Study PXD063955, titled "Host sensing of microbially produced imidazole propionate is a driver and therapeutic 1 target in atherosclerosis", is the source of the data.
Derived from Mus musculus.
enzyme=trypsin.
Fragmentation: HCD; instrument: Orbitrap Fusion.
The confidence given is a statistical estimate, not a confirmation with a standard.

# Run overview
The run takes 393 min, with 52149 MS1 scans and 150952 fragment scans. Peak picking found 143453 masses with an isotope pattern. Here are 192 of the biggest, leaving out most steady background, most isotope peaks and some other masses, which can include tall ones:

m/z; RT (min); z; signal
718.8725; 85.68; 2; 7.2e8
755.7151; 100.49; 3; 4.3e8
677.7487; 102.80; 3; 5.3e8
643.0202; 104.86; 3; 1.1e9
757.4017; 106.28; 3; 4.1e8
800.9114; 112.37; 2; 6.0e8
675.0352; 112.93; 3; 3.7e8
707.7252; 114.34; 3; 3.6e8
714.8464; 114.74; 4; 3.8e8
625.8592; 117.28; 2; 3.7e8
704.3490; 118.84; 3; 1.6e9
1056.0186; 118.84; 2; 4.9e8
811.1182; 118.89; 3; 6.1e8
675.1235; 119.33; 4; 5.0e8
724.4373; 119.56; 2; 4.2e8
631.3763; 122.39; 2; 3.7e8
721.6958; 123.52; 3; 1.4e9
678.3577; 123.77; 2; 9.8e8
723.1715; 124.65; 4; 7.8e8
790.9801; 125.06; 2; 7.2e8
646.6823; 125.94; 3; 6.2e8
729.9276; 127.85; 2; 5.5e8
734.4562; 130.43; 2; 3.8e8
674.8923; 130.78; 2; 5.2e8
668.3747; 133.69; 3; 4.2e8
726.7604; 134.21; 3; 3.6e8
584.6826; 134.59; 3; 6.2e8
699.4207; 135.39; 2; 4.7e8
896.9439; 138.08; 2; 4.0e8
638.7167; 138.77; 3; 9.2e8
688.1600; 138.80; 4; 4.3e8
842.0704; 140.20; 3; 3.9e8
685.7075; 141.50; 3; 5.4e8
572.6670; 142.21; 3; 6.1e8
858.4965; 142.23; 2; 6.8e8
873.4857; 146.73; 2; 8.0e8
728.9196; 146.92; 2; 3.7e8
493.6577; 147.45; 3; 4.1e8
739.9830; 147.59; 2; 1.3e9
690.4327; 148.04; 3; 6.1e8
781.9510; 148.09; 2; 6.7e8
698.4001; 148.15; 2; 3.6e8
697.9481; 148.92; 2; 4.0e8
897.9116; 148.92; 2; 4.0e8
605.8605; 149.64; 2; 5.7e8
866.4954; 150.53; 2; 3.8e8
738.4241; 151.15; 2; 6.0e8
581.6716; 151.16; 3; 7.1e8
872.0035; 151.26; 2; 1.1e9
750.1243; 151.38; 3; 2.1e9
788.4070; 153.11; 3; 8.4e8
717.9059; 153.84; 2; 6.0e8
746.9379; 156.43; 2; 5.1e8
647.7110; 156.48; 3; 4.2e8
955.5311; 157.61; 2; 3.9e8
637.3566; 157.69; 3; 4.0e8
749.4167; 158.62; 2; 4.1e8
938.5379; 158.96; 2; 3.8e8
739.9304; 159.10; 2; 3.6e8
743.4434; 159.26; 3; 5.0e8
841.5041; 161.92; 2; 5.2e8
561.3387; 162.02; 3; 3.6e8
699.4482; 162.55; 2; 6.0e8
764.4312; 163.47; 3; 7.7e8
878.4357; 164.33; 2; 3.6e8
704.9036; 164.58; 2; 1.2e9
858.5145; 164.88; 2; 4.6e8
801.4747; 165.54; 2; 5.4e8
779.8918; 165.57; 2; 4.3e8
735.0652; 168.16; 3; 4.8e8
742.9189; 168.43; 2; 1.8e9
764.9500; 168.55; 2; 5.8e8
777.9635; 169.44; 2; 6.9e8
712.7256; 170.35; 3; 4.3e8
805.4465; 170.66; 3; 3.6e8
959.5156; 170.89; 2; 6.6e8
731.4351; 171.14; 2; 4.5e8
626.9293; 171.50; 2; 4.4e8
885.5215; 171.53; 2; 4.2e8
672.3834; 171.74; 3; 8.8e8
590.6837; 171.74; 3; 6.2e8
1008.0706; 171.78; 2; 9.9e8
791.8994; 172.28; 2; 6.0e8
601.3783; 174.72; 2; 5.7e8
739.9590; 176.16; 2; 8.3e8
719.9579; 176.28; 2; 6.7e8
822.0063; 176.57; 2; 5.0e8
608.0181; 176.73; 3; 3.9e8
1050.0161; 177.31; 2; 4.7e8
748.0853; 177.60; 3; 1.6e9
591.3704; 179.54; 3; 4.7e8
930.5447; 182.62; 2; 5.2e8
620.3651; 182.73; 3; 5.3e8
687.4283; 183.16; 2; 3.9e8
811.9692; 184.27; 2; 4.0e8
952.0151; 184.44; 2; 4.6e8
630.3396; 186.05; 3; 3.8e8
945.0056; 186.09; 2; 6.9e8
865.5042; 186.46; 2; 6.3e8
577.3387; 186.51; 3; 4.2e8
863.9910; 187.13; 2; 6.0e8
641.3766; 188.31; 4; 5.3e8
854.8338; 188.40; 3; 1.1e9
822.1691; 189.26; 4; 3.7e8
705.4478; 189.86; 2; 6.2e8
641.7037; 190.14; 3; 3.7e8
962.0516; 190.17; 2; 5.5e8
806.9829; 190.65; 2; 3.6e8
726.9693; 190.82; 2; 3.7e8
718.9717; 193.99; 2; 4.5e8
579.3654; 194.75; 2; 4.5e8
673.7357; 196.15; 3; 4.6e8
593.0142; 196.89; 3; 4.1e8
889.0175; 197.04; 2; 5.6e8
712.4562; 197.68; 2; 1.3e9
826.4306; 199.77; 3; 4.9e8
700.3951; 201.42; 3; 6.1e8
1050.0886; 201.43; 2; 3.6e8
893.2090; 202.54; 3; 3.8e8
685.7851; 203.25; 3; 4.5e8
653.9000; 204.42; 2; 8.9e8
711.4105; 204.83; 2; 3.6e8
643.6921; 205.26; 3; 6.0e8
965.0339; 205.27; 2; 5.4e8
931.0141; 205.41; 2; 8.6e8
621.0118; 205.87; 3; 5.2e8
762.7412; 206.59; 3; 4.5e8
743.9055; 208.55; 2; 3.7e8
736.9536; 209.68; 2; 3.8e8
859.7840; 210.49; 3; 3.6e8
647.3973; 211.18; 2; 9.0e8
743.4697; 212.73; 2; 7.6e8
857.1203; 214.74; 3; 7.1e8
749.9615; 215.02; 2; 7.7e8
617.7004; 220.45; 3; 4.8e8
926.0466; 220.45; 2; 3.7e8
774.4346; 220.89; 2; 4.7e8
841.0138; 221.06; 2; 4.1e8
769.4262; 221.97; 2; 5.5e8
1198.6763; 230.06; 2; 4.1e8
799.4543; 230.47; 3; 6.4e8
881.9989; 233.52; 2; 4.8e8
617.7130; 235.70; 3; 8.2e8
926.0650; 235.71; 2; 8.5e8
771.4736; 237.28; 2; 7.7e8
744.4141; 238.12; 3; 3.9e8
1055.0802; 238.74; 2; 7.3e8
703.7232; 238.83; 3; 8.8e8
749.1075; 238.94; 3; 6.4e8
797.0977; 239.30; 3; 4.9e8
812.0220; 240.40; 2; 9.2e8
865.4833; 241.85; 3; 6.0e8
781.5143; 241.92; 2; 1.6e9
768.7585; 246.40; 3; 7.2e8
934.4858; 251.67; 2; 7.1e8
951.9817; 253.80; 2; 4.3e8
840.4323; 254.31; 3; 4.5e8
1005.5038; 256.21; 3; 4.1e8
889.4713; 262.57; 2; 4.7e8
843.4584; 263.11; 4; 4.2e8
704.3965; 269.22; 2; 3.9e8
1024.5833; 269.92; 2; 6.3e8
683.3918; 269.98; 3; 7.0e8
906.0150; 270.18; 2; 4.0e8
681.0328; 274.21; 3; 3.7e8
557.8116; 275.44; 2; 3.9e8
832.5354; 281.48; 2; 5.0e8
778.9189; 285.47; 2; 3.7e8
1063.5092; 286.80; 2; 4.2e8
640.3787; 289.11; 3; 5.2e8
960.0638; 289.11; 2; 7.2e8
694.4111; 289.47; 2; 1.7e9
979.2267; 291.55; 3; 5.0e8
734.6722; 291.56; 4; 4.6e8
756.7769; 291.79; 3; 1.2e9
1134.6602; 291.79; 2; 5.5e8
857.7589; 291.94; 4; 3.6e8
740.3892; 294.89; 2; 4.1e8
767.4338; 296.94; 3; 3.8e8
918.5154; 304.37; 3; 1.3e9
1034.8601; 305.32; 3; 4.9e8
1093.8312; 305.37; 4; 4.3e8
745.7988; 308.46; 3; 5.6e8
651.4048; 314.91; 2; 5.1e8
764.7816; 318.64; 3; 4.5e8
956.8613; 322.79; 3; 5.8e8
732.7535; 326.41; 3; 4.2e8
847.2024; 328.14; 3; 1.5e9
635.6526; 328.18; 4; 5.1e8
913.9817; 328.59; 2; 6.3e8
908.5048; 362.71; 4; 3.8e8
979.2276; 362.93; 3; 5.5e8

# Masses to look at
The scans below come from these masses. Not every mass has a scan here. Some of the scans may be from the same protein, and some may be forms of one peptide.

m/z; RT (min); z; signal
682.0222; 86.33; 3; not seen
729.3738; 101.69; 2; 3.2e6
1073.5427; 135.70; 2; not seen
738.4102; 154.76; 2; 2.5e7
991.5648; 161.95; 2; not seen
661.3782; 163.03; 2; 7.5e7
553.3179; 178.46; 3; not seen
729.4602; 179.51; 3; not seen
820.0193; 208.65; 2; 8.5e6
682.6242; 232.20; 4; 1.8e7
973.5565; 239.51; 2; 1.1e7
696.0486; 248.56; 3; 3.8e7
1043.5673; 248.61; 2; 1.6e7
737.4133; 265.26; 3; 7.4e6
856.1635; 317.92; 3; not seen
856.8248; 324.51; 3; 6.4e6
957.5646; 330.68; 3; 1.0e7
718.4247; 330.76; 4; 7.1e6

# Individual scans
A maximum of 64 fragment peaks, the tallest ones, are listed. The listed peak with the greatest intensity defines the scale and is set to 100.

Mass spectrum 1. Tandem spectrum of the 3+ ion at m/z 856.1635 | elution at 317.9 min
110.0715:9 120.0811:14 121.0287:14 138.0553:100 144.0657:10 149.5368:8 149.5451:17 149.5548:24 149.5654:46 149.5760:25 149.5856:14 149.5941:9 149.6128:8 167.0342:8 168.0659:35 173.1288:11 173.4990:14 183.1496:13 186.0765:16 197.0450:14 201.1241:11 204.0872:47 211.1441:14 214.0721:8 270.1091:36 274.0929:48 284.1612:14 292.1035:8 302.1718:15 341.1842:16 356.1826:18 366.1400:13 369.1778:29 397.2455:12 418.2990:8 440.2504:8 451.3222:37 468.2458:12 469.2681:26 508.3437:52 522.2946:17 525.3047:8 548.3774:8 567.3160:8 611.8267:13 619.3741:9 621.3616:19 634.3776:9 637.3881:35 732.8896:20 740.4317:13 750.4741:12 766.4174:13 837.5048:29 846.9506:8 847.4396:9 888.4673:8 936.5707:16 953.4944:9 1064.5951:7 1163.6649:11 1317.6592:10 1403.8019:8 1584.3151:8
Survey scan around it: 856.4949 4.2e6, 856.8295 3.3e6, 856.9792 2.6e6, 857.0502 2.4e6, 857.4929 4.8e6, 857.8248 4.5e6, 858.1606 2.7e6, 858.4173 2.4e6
Peak identities: y1+ 451.3222 | y2+ 508.3437 | y3+ 637.3881 | y4+ 750.4741 | y5+ 837.5048 | y6+ 936.5707 | y11+ 1403.8019 | b2+ 201.1241 | b3+ 302.1718 | b10+ 1064.5951 | b11+ 1163.6649 | y3-H2O+ 619.3741 | b3-H2O+ 284.1612 | b4-H2O+ 397.2455 | b5-H2O+ 525.3047 | a2+ 173.1288 | PGD internal 270.1091 | VPGD internal 369.1778 | TIQP internal 440.2504 | PGDVV internal 468.2458 | PDPIV internal 522.2946 | PGDVVV internal 567.3160 | PDPIVV internal 621.3616
Sequence: SLTIQPDPIVVPGDVVVSLEGK(+304.21) (prob. 0.90)
Source protein: Ganglioside GM2 activator (Gm2a, Q60648)

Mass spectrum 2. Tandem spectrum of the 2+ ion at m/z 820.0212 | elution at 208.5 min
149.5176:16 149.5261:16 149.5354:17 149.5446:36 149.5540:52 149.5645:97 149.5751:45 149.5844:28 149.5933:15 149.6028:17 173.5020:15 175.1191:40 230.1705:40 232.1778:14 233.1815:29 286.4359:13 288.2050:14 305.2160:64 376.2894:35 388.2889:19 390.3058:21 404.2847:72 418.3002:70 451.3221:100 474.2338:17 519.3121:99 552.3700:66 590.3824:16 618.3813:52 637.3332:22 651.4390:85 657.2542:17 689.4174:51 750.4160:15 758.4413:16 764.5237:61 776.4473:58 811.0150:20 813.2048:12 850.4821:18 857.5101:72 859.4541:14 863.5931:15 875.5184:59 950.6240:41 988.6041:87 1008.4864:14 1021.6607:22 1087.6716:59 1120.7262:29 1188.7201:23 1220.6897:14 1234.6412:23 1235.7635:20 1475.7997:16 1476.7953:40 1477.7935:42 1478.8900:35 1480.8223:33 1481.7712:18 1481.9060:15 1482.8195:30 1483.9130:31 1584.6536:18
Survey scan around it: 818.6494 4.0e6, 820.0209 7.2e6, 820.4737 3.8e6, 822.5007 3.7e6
Peak identities: y1+ 451.3221 | y2+ 552.3700 | y3+ 651.4390 | y4+ 764.5237 | y5+ 863.5931 | y6+ 950.6240 | y7+ 1021.6607 | y8+ 1120.7262 | y9+ 1235.7635 | b1+ 404.2847 | b2+ 519.3121 | b3+ 618.3813 | b4+ 689.4174 | b5+ 776.4473 | b6+ 875.5184 | b7+ 988.6041 | b8+ 1087.6716 | b9+ 1188.7201 | b5-H2O+ 758.4413 | b6-H2O+ 857.5101 | a1+ 376.2894 | a3+ 590.3824 | precursor-H2O++ 811.0150 | intact tag 305.2160
Sequence: (+304.21)-VDVASVIVTK(+304.21) (prob. 0.99)
Source protein: Signal recognition particle subunit SRP54 (Srp54, P14576)

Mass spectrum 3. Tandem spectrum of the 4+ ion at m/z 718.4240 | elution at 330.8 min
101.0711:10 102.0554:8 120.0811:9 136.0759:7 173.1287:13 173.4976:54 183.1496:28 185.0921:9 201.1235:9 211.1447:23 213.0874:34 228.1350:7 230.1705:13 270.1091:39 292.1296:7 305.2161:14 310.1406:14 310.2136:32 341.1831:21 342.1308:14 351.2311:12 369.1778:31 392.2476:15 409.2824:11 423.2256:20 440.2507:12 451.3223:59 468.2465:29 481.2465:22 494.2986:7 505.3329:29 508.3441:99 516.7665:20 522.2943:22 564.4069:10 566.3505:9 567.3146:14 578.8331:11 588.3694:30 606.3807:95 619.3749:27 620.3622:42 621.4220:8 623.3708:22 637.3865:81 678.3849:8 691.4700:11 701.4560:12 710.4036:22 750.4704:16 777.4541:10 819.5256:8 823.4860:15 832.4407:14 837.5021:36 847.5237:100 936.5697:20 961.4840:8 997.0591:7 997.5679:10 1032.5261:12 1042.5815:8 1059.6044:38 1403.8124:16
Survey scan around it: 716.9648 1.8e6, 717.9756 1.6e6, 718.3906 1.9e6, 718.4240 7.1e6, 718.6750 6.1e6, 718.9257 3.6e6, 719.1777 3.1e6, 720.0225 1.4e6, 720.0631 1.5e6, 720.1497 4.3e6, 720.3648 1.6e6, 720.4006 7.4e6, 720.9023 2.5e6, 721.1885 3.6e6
Relative to scan 1, the neutral mass is about 304.20 Da heavier. Recurring here: scan 1's y1+, y2+, y3+, y4+, y5+, y6+ and y11+. Shifted by that mass: that scan's b2+ to 505.3329, b3+ to 606.3807.
Peak identities: y1+ 451.3223 | y2+ 508.3441 | y3+ 637.3865 | y4+ 750.4704 | y5+ 837.5021 | y6+ 936.5697 | y11+ 1403.8124 | b1+ 392.2476 | b2+ 505.3329 | b3+ 606.3807 | b5+ 847.5237 | b7+ 1059.6044 | y3-H2O+ 619.3749 | y3-NH3+ 620.3622 | b3-H2O+ 588.3694 | b4-H2O+ 701.4560 | b7-NH3+ 1042.5815 | a5+ 819.5256 | SL-CO internal 173.1287 | PI-CO internal 183.1496 | PD-CO internal 185.0921 | SL internal 201.1235 | PI internal 211.1447 | PD internal 213.0874 | PGD internal 270.1091 | PDP internal 310.1406 | PIV internal 310.2136 | VPGD internal 369.1778 | PIVV internal 409.2824 | PDPI internal 423.2256 | TIQP internal 440.2507 | PGDVV internal 468.2465 | PDPIV internal 522.2943 | PGDVVV internal 567.3146 | Imm-Q 101.0711 | Imm-E 102.0554 | intact tag 305.2161
Sequence: (+304.21)-SLTIQPDPIVVPGDVVVSLEGK(+304.21) (prob. 0.99)
Source protein: Ganglioside GM2 activator (Gm2a, Q60648)

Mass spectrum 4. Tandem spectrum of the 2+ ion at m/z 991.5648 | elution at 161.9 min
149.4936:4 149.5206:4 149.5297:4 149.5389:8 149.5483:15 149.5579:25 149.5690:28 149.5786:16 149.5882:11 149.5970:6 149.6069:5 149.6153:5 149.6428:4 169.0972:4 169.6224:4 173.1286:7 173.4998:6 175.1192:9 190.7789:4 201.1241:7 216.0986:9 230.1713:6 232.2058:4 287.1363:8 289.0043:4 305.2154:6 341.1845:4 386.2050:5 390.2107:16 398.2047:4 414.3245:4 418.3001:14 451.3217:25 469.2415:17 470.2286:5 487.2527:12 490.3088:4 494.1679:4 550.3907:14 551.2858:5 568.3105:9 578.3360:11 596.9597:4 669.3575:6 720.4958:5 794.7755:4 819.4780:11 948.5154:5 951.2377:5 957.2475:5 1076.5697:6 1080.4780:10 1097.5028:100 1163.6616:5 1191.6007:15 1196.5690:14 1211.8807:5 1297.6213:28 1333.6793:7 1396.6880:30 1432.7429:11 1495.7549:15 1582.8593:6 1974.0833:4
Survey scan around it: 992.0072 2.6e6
Peak identities: y1+ 451.3217 | y2+ 550.3907 | y4+ 720.4958 | y8+ 1163.6616 | b1+ 418.3001 | b2+ 578.3360 | b4+ 819.4780 | b5+ 948.5154 | b6+ 1076.5697 | b7+ 1191.6007 | b9+ 1333.6793 | b10+ 1432.7429 | intact tag 305.2154
Sequence: (+304.21)-LC(+57.02)LQEQDAAVVK(+304.21) (prob. 0.99)
Source protein: Mitotic spindle assembly checkpoint protein MAD1 (Mad1l1, Q9WTX8)

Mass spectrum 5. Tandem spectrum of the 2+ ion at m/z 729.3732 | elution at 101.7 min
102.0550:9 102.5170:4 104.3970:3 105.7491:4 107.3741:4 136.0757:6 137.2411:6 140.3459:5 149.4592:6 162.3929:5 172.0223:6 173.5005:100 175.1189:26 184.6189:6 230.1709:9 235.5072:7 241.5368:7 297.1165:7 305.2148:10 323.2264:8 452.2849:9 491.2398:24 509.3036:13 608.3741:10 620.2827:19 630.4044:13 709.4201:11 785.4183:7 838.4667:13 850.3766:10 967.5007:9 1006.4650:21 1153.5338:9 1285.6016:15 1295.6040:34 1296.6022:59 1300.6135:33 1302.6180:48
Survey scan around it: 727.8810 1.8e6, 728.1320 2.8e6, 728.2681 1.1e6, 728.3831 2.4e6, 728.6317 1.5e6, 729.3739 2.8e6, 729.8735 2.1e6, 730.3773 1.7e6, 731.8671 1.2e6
Peak identities: y1+ 175.1189 | y4+ 491.2398 | y5+ 620.2827 | y7+ 850.3766 | y9+ 1006.4650 | b1+ 452.2849 | b2+ 509.3036 | b3+ 608.3741 | b4+ 709.4201 | b5+ 838.4667 | b6+ 967.5007 | Imm-E 102.0550 | intact tag 305.2148
Sequence: (+304.21)-FGVTEEGC(+57.02)VR (prob. 0.99)
Source protein: Pseudouridylate synthase PUS7L (Pus7l, Q8CE46)

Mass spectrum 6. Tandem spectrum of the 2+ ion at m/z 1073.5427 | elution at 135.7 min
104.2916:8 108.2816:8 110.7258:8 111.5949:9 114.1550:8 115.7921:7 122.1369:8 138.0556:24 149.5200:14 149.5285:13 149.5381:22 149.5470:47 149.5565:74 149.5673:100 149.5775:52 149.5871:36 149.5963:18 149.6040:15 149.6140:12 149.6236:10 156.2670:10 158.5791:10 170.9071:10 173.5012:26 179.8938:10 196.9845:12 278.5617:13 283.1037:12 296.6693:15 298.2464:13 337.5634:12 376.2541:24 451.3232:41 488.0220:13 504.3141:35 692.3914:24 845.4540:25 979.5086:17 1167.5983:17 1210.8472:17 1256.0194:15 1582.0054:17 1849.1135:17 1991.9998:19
Peak identities: y1+ 451.3232 | y4+ 845.4540 | b1+ 376.2541 | b2+ 504.3141 | b4+ 692.3914 | b7+ 979.5086
Sequence: (+304.21)-AQTSSAESSFSFC(+57.02)K(+304.21) isolated at M+1 (prob. 0.85); or another sequence or form (prob. 0.15)
Source protein: Mitotic spindle assembly checkpoint protein MAD1 (Mad1l1, Q9WTX8)

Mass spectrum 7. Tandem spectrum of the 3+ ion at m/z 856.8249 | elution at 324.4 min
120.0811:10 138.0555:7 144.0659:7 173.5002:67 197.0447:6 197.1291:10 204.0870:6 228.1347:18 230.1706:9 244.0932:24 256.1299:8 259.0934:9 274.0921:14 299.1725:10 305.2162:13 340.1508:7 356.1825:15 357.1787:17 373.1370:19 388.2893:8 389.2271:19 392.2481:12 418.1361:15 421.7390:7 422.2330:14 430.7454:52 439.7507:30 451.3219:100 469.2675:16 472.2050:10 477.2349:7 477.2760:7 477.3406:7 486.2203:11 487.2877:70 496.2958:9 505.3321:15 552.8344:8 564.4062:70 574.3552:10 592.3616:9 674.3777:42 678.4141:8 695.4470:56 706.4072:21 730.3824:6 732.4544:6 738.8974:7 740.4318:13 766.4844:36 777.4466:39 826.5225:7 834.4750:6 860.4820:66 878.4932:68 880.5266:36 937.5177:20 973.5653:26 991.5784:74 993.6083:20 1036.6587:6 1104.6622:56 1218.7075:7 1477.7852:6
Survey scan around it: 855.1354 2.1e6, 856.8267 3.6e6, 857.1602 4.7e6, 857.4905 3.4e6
Peak identities: y1+ 451.3219 | y2+ 564.4062 | y3+ 695.4470 | y4+ 766.4844 | y5+ 880.5266 | y6+ 993.6083 | b1+ 392.2481 | b2+ 505.3321 | b3+ 592.3616 | b4+ 706.4072 | b5+ 777.4466 | b6+ 878.4932 | b7+ 991.5784 | b8+ 1104.6622 | b9+ 1218.7075 | y3-NH3+ 678.4141 | b3-H2O+ 574.3552 | b6-H2O+ 860.4820 | b7-H2O+ 973.5653 | a2+ 477.3406 | IN internal 228.1347 | NE internal 244.0932 | EE internal 259.0934 | LNA internal 299.1725 | INE internal 357.1787 | NEE internal 373.1370 | NEEV internal 472.2050 | INEE internal 486.2203 | intact tag 305.2162
Sequence: (+304.21)-SLSNATIINEEVLNAMLK(+304.21) (prob. 0.99)
Source protein: Signal recognition particle subunit SRP54 (Srp54, P14576)

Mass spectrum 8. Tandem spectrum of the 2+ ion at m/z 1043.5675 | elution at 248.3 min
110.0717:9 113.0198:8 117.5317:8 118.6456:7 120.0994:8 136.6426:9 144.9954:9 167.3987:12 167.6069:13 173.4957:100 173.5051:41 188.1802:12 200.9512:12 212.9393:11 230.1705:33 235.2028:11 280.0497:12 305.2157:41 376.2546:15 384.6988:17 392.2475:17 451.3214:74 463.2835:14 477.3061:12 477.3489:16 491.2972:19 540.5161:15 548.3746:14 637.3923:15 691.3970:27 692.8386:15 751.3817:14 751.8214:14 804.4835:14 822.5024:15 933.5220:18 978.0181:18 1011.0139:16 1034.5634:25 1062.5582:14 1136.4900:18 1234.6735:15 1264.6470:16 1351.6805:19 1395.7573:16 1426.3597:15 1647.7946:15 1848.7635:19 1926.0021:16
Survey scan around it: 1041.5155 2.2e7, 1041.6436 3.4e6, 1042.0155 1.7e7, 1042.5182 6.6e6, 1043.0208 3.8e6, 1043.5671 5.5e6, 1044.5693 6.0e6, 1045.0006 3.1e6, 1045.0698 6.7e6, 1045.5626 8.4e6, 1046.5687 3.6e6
Peak identities: y1+ 451.3214 | y5+ 822.5024 | y10+ 1395.7573 | b1+ 392.2475 | b2+ 463.2835 | b4+ 691.3970 | b5+ 804.4835 | b6+ 933.5220 | b7+ 1062.5582 | b9+ 1264.6470 | b10+ 1351.6805 | a3+ 548.3746 | precursor-H2O++ 1034.5634 | intact tag 305.2157
Sequence: (+304.21)-SAIDLEEMASGLNK(+304.21) (prob. 0.99)
Source protein: Signal recognition particle subunit SRP54 (Srp54, P14576)

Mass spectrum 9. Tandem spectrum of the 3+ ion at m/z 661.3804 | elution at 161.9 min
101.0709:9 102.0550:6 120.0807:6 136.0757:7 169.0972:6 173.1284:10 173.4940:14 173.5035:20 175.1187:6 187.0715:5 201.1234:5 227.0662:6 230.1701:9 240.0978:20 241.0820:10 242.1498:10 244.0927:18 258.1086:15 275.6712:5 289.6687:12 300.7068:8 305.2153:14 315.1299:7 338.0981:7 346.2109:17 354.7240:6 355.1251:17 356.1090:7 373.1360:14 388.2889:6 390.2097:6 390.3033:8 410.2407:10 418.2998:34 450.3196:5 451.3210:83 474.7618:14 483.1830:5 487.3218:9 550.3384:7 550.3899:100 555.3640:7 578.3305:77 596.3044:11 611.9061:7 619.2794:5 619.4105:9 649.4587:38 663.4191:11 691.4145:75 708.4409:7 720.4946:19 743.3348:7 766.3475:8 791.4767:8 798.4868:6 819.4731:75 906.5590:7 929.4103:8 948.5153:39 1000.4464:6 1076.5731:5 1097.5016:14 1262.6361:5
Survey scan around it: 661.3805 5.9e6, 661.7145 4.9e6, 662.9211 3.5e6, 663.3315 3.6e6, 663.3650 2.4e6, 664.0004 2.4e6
The same neutral mass as scan 4, in a different charge state and at about the same time. The peaks in common include that scan's b1+, b2+, b4+, b5+, b6+, y1+, y2+ and y4+.
Peak identities: y1+ 451.3210 | y2+ 550.3899 | y3+ 649.4587 | y4+ 720.4946 | y6+ 906.5590 | b1+ 418.2998 | b2+ 578.3305 | b3+ 691.4145 | b4+ 819.4731 | b5+ 948.5153 | b6+ 1076.5731 | b8+ 1262.6361 | a1+ 390.3033 | a2+ 550.3384 | a3+ 663.4191 | a4+ 791.4767 | DA internal 187.0715 | QE-H2O internal 240.0978 | LQ internal 242.1498 | QD internal 244.0927 | QE internal 258.1086 | QDA internal 315.1299 | EQD-H2O internal 355.1251 | EQD internal 373.1360 | Imm-Q 101.0709 | Imm-E 102.0550 | intact tag 305.2153
Sequence: (+304.21)-LC(+57.02)LQEQDAAVVK(+304.21) (prob. 0.99)
Source protein: Mitotic spindle assembly checkpoint protein MAD1 (Mad1l1, Q9WTX8)

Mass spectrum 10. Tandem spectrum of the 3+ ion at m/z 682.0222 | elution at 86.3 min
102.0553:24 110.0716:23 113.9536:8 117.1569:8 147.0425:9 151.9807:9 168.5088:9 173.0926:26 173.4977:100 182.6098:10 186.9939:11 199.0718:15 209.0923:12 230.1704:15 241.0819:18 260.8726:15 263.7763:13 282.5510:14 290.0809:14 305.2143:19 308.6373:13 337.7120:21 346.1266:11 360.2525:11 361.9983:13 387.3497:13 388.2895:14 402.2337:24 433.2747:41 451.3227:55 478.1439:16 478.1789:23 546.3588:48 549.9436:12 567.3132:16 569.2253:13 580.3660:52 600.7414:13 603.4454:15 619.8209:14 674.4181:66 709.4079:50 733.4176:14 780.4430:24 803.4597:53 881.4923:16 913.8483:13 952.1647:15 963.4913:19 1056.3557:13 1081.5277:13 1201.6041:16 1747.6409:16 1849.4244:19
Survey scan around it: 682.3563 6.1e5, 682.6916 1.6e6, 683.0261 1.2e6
Peak identities: y1+ 451.3227 | y2+ 580.3660 | y3+ 709.4079 | y4+ 780.4430 | y5+ 881.4923 | b1+ 433.2747 | b2+ 546.3588 | b3+ 674.4181 | b4+ 803.4597 | b5+ 963.4913 | Imm-E 102.0553 | intact tag 305.2143
Sequence: (+304.21)-QLQEC(+57.02)EATAEEK(+304.21) (prob. 0.99)
Source protein: Mitotic spindle assembly checkpoint protein MAD1 (Mad1l1, Q9WTX8)

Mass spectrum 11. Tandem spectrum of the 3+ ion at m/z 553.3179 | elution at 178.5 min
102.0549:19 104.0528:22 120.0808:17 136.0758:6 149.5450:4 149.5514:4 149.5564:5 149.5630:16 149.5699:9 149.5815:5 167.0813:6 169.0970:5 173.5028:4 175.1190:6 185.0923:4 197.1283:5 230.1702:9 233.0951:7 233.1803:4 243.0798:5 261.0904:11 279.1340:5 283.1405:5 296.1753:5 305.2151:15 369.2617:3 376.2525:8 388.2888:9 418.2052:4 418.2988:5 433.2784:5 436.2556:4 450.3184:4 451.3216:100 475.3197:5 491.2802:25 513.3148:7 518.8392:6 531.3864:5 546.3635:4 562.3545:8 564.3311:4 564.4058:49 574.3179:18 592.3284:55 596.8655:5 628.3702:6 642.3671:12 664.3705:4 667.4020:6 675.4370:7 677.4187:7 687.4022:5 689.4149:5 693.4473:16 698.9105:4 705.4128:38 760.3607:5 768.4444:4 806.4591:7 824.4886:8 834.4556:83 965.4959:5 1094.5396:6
Peak identities: y1+ 451.3216 | y2+ 564.4058 | y3+ 693.4473 | y4+ 824.4886 | b1+ 376.2525 | b2+ 491.2802 | b3+ 592.3284 | b4+ 705.4128 | b5+ 834.4556 | b6+ 965.4959 | b7+ 1094.5396 | y3-H2O+ 675.4370 | b3-H2O+ 574.3179 | b4-H2O+ 687.4022 | a3+ 564.3311 | a4+ 677.4187 | a5+ 806.4591 | EM-CO internal 233.0951 | EM-H2O internal 243.0798 | EM internal 261.0904 | Imm-E 102.0549 | Imm-M 104.0528 | intact tag 305.2151
Sequence: (+304.21)-ADTLEMELK(+304.21) (prob. 0.99)
Source protein: Mitotic spindle assembly checkpoint protein MAD1 (Mad1l1, Q9WTX8)

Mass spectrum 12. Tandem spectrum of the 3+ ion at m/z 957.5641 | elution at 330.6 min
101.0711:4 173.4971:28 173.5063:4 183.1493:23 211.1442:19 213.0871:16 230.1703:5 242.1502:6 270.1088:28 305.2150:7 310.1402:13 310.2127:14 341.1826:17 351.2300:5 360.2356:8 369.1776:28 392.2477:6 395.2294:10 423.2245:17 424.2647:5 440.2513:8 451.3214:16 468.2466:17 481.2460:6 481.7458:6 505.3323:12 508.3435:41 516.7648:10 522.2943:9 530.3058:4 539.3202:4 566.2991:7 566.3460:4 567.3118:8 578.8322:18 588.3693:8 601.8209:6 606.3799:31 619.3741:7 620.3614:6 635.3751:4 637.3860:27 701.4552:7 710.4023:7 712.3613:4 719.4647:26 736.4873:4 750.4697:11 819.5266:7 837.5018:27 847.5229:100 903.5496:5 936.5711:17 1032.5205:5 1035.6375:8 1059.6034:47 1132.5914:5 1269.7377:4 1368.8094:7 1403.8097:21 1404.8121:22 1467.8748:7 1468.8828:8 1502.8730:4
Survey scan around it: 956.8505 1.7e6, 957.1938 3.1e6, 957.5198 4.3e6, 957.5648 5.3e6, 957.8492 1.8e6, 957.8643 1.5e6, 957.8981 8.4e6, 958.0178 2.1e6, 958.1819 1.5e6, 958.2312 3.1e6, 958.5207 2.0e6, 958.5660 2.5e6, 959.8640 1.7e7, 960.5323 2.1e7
Same neutral mass as scan 3, at another charge and at about the same time. Recurring here: scan 3's b7+, y1+, y2+, y3+, y4+, y5+, y6+ and y11+.
Peak identities: y1+ 451.3214 | y2+ 508.3435 | y3+ 637.3860 | y4+ 750.4697 | y5+ 837.5018 | y6+ 936.5711 | y7+ 1035.6375 | y11+ 1403.8097 | y12+ 1502.8730 | b1+ 392.2477 | b2+ 505.3323 | b3+ 606.3799 | b4+ 719.4647 | b5+ 847.5229 | b7+ 1059.6034 | b9+ 1269.7377 | b10+ 1368.8094 | b11+ 1467.8748 | y3-H2O+ 619.3741 | y3-NH3+ 620.3614 | b3-H2O+ 588.3693 | b4-H2O+ 701.4552 | a5+ 819.5266 | PI-CO internal 183.1493 | PI internal 211.1442 | PD internal 213.0871 | IQ internal 242.1502 | PGD internal 270.1088 | PDP internal 310.1402 | PIV internal 310.2127 | VPGD internal 369.1776 | PDPI internal 423.2245 | TIQP internal 440.2513 | PGDVV internal 468.2466 | PDPIV internal 522.2943 | PGDVVV internal 567.3118 | Imm-Q 101.0711 | intact tag 305.2150 | y11+ M+1 1404.8121 | b11+ M+1 1468.8828
Sequence: (+304.21)-SLTIQPDPIVVPGDVVVSLEGK(+304.21) (prob. 0.99)
Source protein: Ganglioside GM2 activator (Gm2a, Q60648)

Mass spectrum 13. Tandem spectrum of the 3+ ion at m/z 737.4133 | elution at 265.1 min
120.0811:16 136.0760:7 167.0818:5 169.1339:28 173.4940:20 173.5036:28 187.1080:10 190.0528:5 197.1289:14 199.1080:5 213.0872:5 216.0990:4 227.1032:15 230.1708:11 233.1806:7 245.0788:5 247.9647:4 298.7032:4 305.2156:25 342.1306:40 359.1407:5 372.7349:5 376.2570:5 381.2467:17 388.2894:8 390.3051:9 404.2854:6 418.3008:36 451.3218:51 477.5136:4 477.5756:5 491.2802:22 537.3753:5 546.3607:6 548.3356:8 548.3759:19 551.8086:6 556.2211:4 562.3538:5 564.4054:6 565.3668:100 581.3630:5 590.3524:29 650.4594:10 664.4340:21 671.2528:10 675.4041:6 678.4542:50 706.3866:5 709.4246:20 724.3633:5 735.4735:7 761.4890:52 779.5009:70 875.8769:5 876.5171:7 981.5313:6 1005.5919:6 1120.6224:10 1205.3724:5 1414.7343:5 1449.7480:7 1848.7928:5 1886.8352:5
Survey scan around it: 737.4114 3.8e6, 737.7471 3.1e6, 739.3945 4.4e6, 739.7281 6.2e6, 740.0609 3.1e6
Peak identities: y1+ 451.3218 | y3+ 664.4340 | y4+ 761.4890 | y4++ 381.2467 | y5+ 876.5171 | b1+ 418.3008 | b2+ 565.3668 | b3+ 678.4542 | b4+ 779.5009 | b6+ 1005.5919 | b7+ 1120.6224 | b10+ 1449.7480 | y2-NH3+ 548.3356 | y4-NH3++ 372.7349 | a1+ 390.3051 | a2+ 537.3753 | a3+ 650.4594 | PV-CO internal 169.1339 | PV internal 197.1289 | TP internal 199.1080 | DP internal 213.0872 | PE internal 227.1032 | ED internal 245.0788 | PED internal 342.1306 | PEDVDD internal 671.2528 | Imm-F 120.0811 | intact tag 305.2156
Sequence: (+304.21)-LFLTPEDVDDPVNK(+304.21) (prob. 0.99)
Source protein: Pseudouridylate synthase PUS7L (Pus7l, Q8CE46)

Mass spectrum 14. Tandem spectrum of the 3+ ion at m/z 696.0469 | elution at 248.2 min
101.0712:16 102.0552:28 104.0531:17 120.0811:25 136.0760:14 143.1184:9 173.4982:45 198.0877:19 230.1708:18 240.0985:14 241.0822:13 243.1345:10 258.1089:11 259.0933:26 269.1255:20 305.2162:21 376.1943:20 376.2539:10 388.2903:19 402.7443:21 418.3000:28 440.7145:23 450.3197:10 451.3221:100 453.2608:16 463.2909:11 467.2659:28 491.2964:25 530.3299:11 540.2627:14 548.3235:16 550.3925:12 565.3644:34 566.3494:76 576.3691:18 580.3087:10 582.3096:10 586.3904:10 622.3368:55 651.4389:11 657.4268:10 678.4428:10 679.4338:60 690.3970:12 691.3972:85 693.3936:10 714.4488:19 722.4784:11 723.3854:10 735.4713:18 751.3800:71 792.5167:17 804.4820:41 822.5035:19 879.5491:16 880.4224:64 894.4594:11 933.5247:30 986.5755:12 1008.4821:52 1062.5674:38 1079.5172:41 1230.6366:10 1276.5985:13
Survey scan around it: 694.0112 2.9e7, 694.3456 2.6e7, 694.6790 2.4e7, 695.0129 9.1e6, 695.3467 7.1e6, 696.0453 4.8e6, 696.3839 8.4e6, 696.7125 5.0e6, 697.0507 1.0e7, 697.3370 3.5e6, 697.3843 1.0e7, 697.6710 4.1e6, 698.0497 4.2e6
Same neutral mass as scan 8, in a different charge state and at about the same time. Recurring here: scan 8's b4+, b5+, b6+, b7+, y1+ and y5+.
Peak identities: y1+ 451.3221 | y2+ 565.3644 | y3+ 678.4428 | y4+ 735.4713 | y5+ 822.5035 | b3+ 576.3691 | b4+ 691.3972 | b5+ 804.4820 | b6+ 933.5247 | b7+ 1062.5674 | Imm-E 102.0552 | Imm-M 104.0531 | intact tag 305.2162
Sequence: (+304.21)-SAIDLEEMASGLNK(+304.21) (prob. 0.90)
Source protein: Signal recognition particle subunit SRP54 (Srp54, P14576)
Likely interfering peptide: (+304.21)-WMEEQAQSLIDK(+304.21), charge 3, m/z 696.04; its peaks: y2+ 566.3494 | b2+ 622.3368 | y3+ 679.4338 | b3+ 751.3800 | y4+ 792.5167 | y5+ 879.5491 | b4+ 880.4224 | b5+ 1008.4821 | b6+ 1079.5172

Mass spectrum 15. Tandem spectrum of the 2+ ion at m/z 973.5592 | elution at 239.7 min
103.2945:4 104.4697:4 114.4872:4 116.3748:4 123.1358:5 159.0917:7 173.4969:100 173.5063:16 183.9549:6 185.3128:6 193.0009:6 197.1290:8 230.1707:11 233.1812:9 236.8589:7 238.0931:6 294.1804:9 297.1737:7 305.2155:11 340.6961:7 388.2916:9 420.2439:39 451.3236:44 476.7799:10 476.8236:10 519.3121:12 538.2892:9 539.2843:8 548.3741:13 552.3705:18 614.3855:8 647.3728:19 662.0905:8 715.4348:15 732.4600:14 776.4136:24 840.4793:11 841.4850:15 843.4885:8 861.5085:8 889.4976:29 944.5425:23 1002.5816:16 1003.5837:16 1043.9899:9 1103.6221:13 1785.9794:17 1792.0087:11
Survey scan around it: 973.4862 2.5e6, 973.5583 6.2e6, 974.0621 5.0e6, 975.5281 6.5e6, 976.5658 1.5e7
Peak identities: y1+ 451.3236 | y2+ 552.3705 | y3+ 715.4348 | y4+ 843.4885 | y5+ 944.5425 | b1+ 420.2439 | b2+ 519.3121 | b3+ 647.3728 | b4+ 776.4136 | b5+ 889.4976 | b6+ 1002.5816 | b7+ 1103.6221 | a5+ 861.5085 | intact tag 305.2155 | b6+ M+1 1003.5837
Sequence: (+304.21)-DVQELLTQYTK(+304.21) (prob. 0.99)
Source protein: Signal recognition particle subunit SRP54 (Srp54, P14576)

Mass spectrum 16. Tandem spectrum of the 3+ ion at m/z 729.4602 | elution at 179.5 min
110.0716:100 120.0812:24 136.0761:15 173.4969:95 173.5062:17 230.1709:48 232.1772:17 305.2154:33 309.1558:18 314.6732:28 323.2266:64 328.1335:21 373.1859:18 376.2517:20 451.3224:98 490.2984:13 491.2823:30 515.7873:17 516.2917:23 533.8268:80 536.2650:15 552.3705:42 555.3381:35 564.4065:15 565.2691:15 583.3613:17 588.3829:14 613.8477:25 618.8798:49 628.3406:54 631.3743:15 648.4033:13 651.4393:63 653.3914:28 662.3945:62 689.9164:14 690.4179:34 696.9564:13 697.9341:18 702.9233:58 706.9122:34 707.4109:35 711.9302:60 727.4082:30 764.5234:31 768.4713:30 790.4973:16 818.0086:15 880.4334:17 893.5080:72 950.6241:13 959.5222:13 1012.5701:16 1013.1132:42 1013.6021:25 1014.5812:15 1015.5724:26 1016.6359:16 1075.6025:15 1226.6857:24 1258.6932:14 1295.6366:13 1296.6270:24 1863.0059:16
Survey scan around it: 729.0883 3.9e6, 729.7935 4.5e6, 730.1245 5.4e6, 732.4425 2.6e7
Against scan 2, this peptide measures about 547.33 Da heavier. Shared peaks include scan 2's y1+, y2+, y3+, y4+ and y6+.
Peak identities: y1+ 451.3224 | y2+ 552.3705 | y3+ 651.4393 | y4+ 764.5234 | y6+ 950.6241 | b4++ 533.8268 | b5++ 583.3613 | b6++ 618.8798 | b7++ 662.3945 | b8++ 711.9302 | b9++ 768.4713 | b10++ 818.0086 | b7-H2O++ 653.3914 | b8-H2O++ 702.9233 | intact tag 305.2154
Sequence: (+304.21)-DK(+304.21)VDVASVIVTK(+304.21) (prob. 0.99)
Source protein: Signal recognition particle subunit SRP54 (Srp54, P14576)

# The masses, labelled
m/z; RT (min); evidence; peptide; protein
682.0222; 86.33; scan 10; (+304.21)-QLQEC(+57.02)EATAEEK(+304.21); Mad1l1
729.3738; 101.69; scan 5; (+304.21)-FGVTEEGC(+57.02)VR; Pus7l
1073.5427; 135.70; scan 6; (+304.21)-AQTSSAESSFSFC(+57.02)K(+304.21) isolated at M+1; Mad1l1
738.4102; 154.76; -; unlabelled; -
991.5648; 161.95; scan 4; (+304.21)-LC(+57.02)LQEQDAAVVK(+304.21); Mad1l1
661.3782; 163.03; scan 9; (+304.21)-LC(+57.02)LQEQDAAVVK(+304.21); Mad1l1
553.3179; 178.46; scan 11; (+304.21)-ADTLEMELK(+304.21); Mad1l1
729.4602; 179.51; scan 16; (+304.21)-DK(+304.21)VDVASVIVTK(+304.21); Srp54
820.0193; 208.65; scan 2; (+304.21)-VDVASVIVTK(+304.21); Srp54
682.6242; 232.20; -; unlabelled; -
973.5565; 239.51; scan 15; (+304.21)-DVQELLTQYTK(+304.21); Srp54
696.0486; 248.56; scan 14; (+304.21)-SAIDLEEMASGLNK(+304.21); Srp54
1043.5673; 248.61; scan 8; (+304.21)-SAIDLEEMASGLNK(+304.21); Srp54
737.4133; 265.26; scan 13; (+304.21)-LFLTPEDVDDPVNK(+304.21); Pus7l
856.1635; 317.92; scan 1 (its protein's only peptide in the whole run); SLTIQPDPIVVPGDVVVSLEGK(+304.21); Gm2a (rests on one peptide)
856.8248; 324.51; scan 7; (+304.21)-SLSNATIINEEVLNAMLK(+304.21); Srp54
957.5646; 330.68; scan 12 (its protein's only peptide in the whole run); (+304.21)-SLTIQPDPIVVPGDVVVSLEGK(+304.21); Gm2a (rests on one peptide)
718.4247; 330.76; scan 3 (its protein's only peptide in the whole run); (+304.21)-SLTIQPDPIVVPGDVVVSLEGK(+304.21); Gm2a (rests on one peptide)

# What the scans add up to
- Scans 2, 7, 8, 14, 15 and 16: 5 peptides of Signal recognition particle subunit SRP54 (Srp54, P14576). These scans cover residues 16-33, 58-71, 238-249 and 416-426 of its 504 residues.
- Scans 4, 6, 9, 10 and 11: 4 peptides of Mitotic spindle assembly checkpoint protein MAD1 (Mad1l1, Q9WTX8). These scans cover residues 112-123, 232-243, 470-478 and 482-495 of its 717 residues.
- Scans 5 and 13: 2 peptides of Pseudouridylate synthase PUS7L (Pus7l, Q8CE46). These scans cover residues 460-473 and 508-517 of its 702 residues.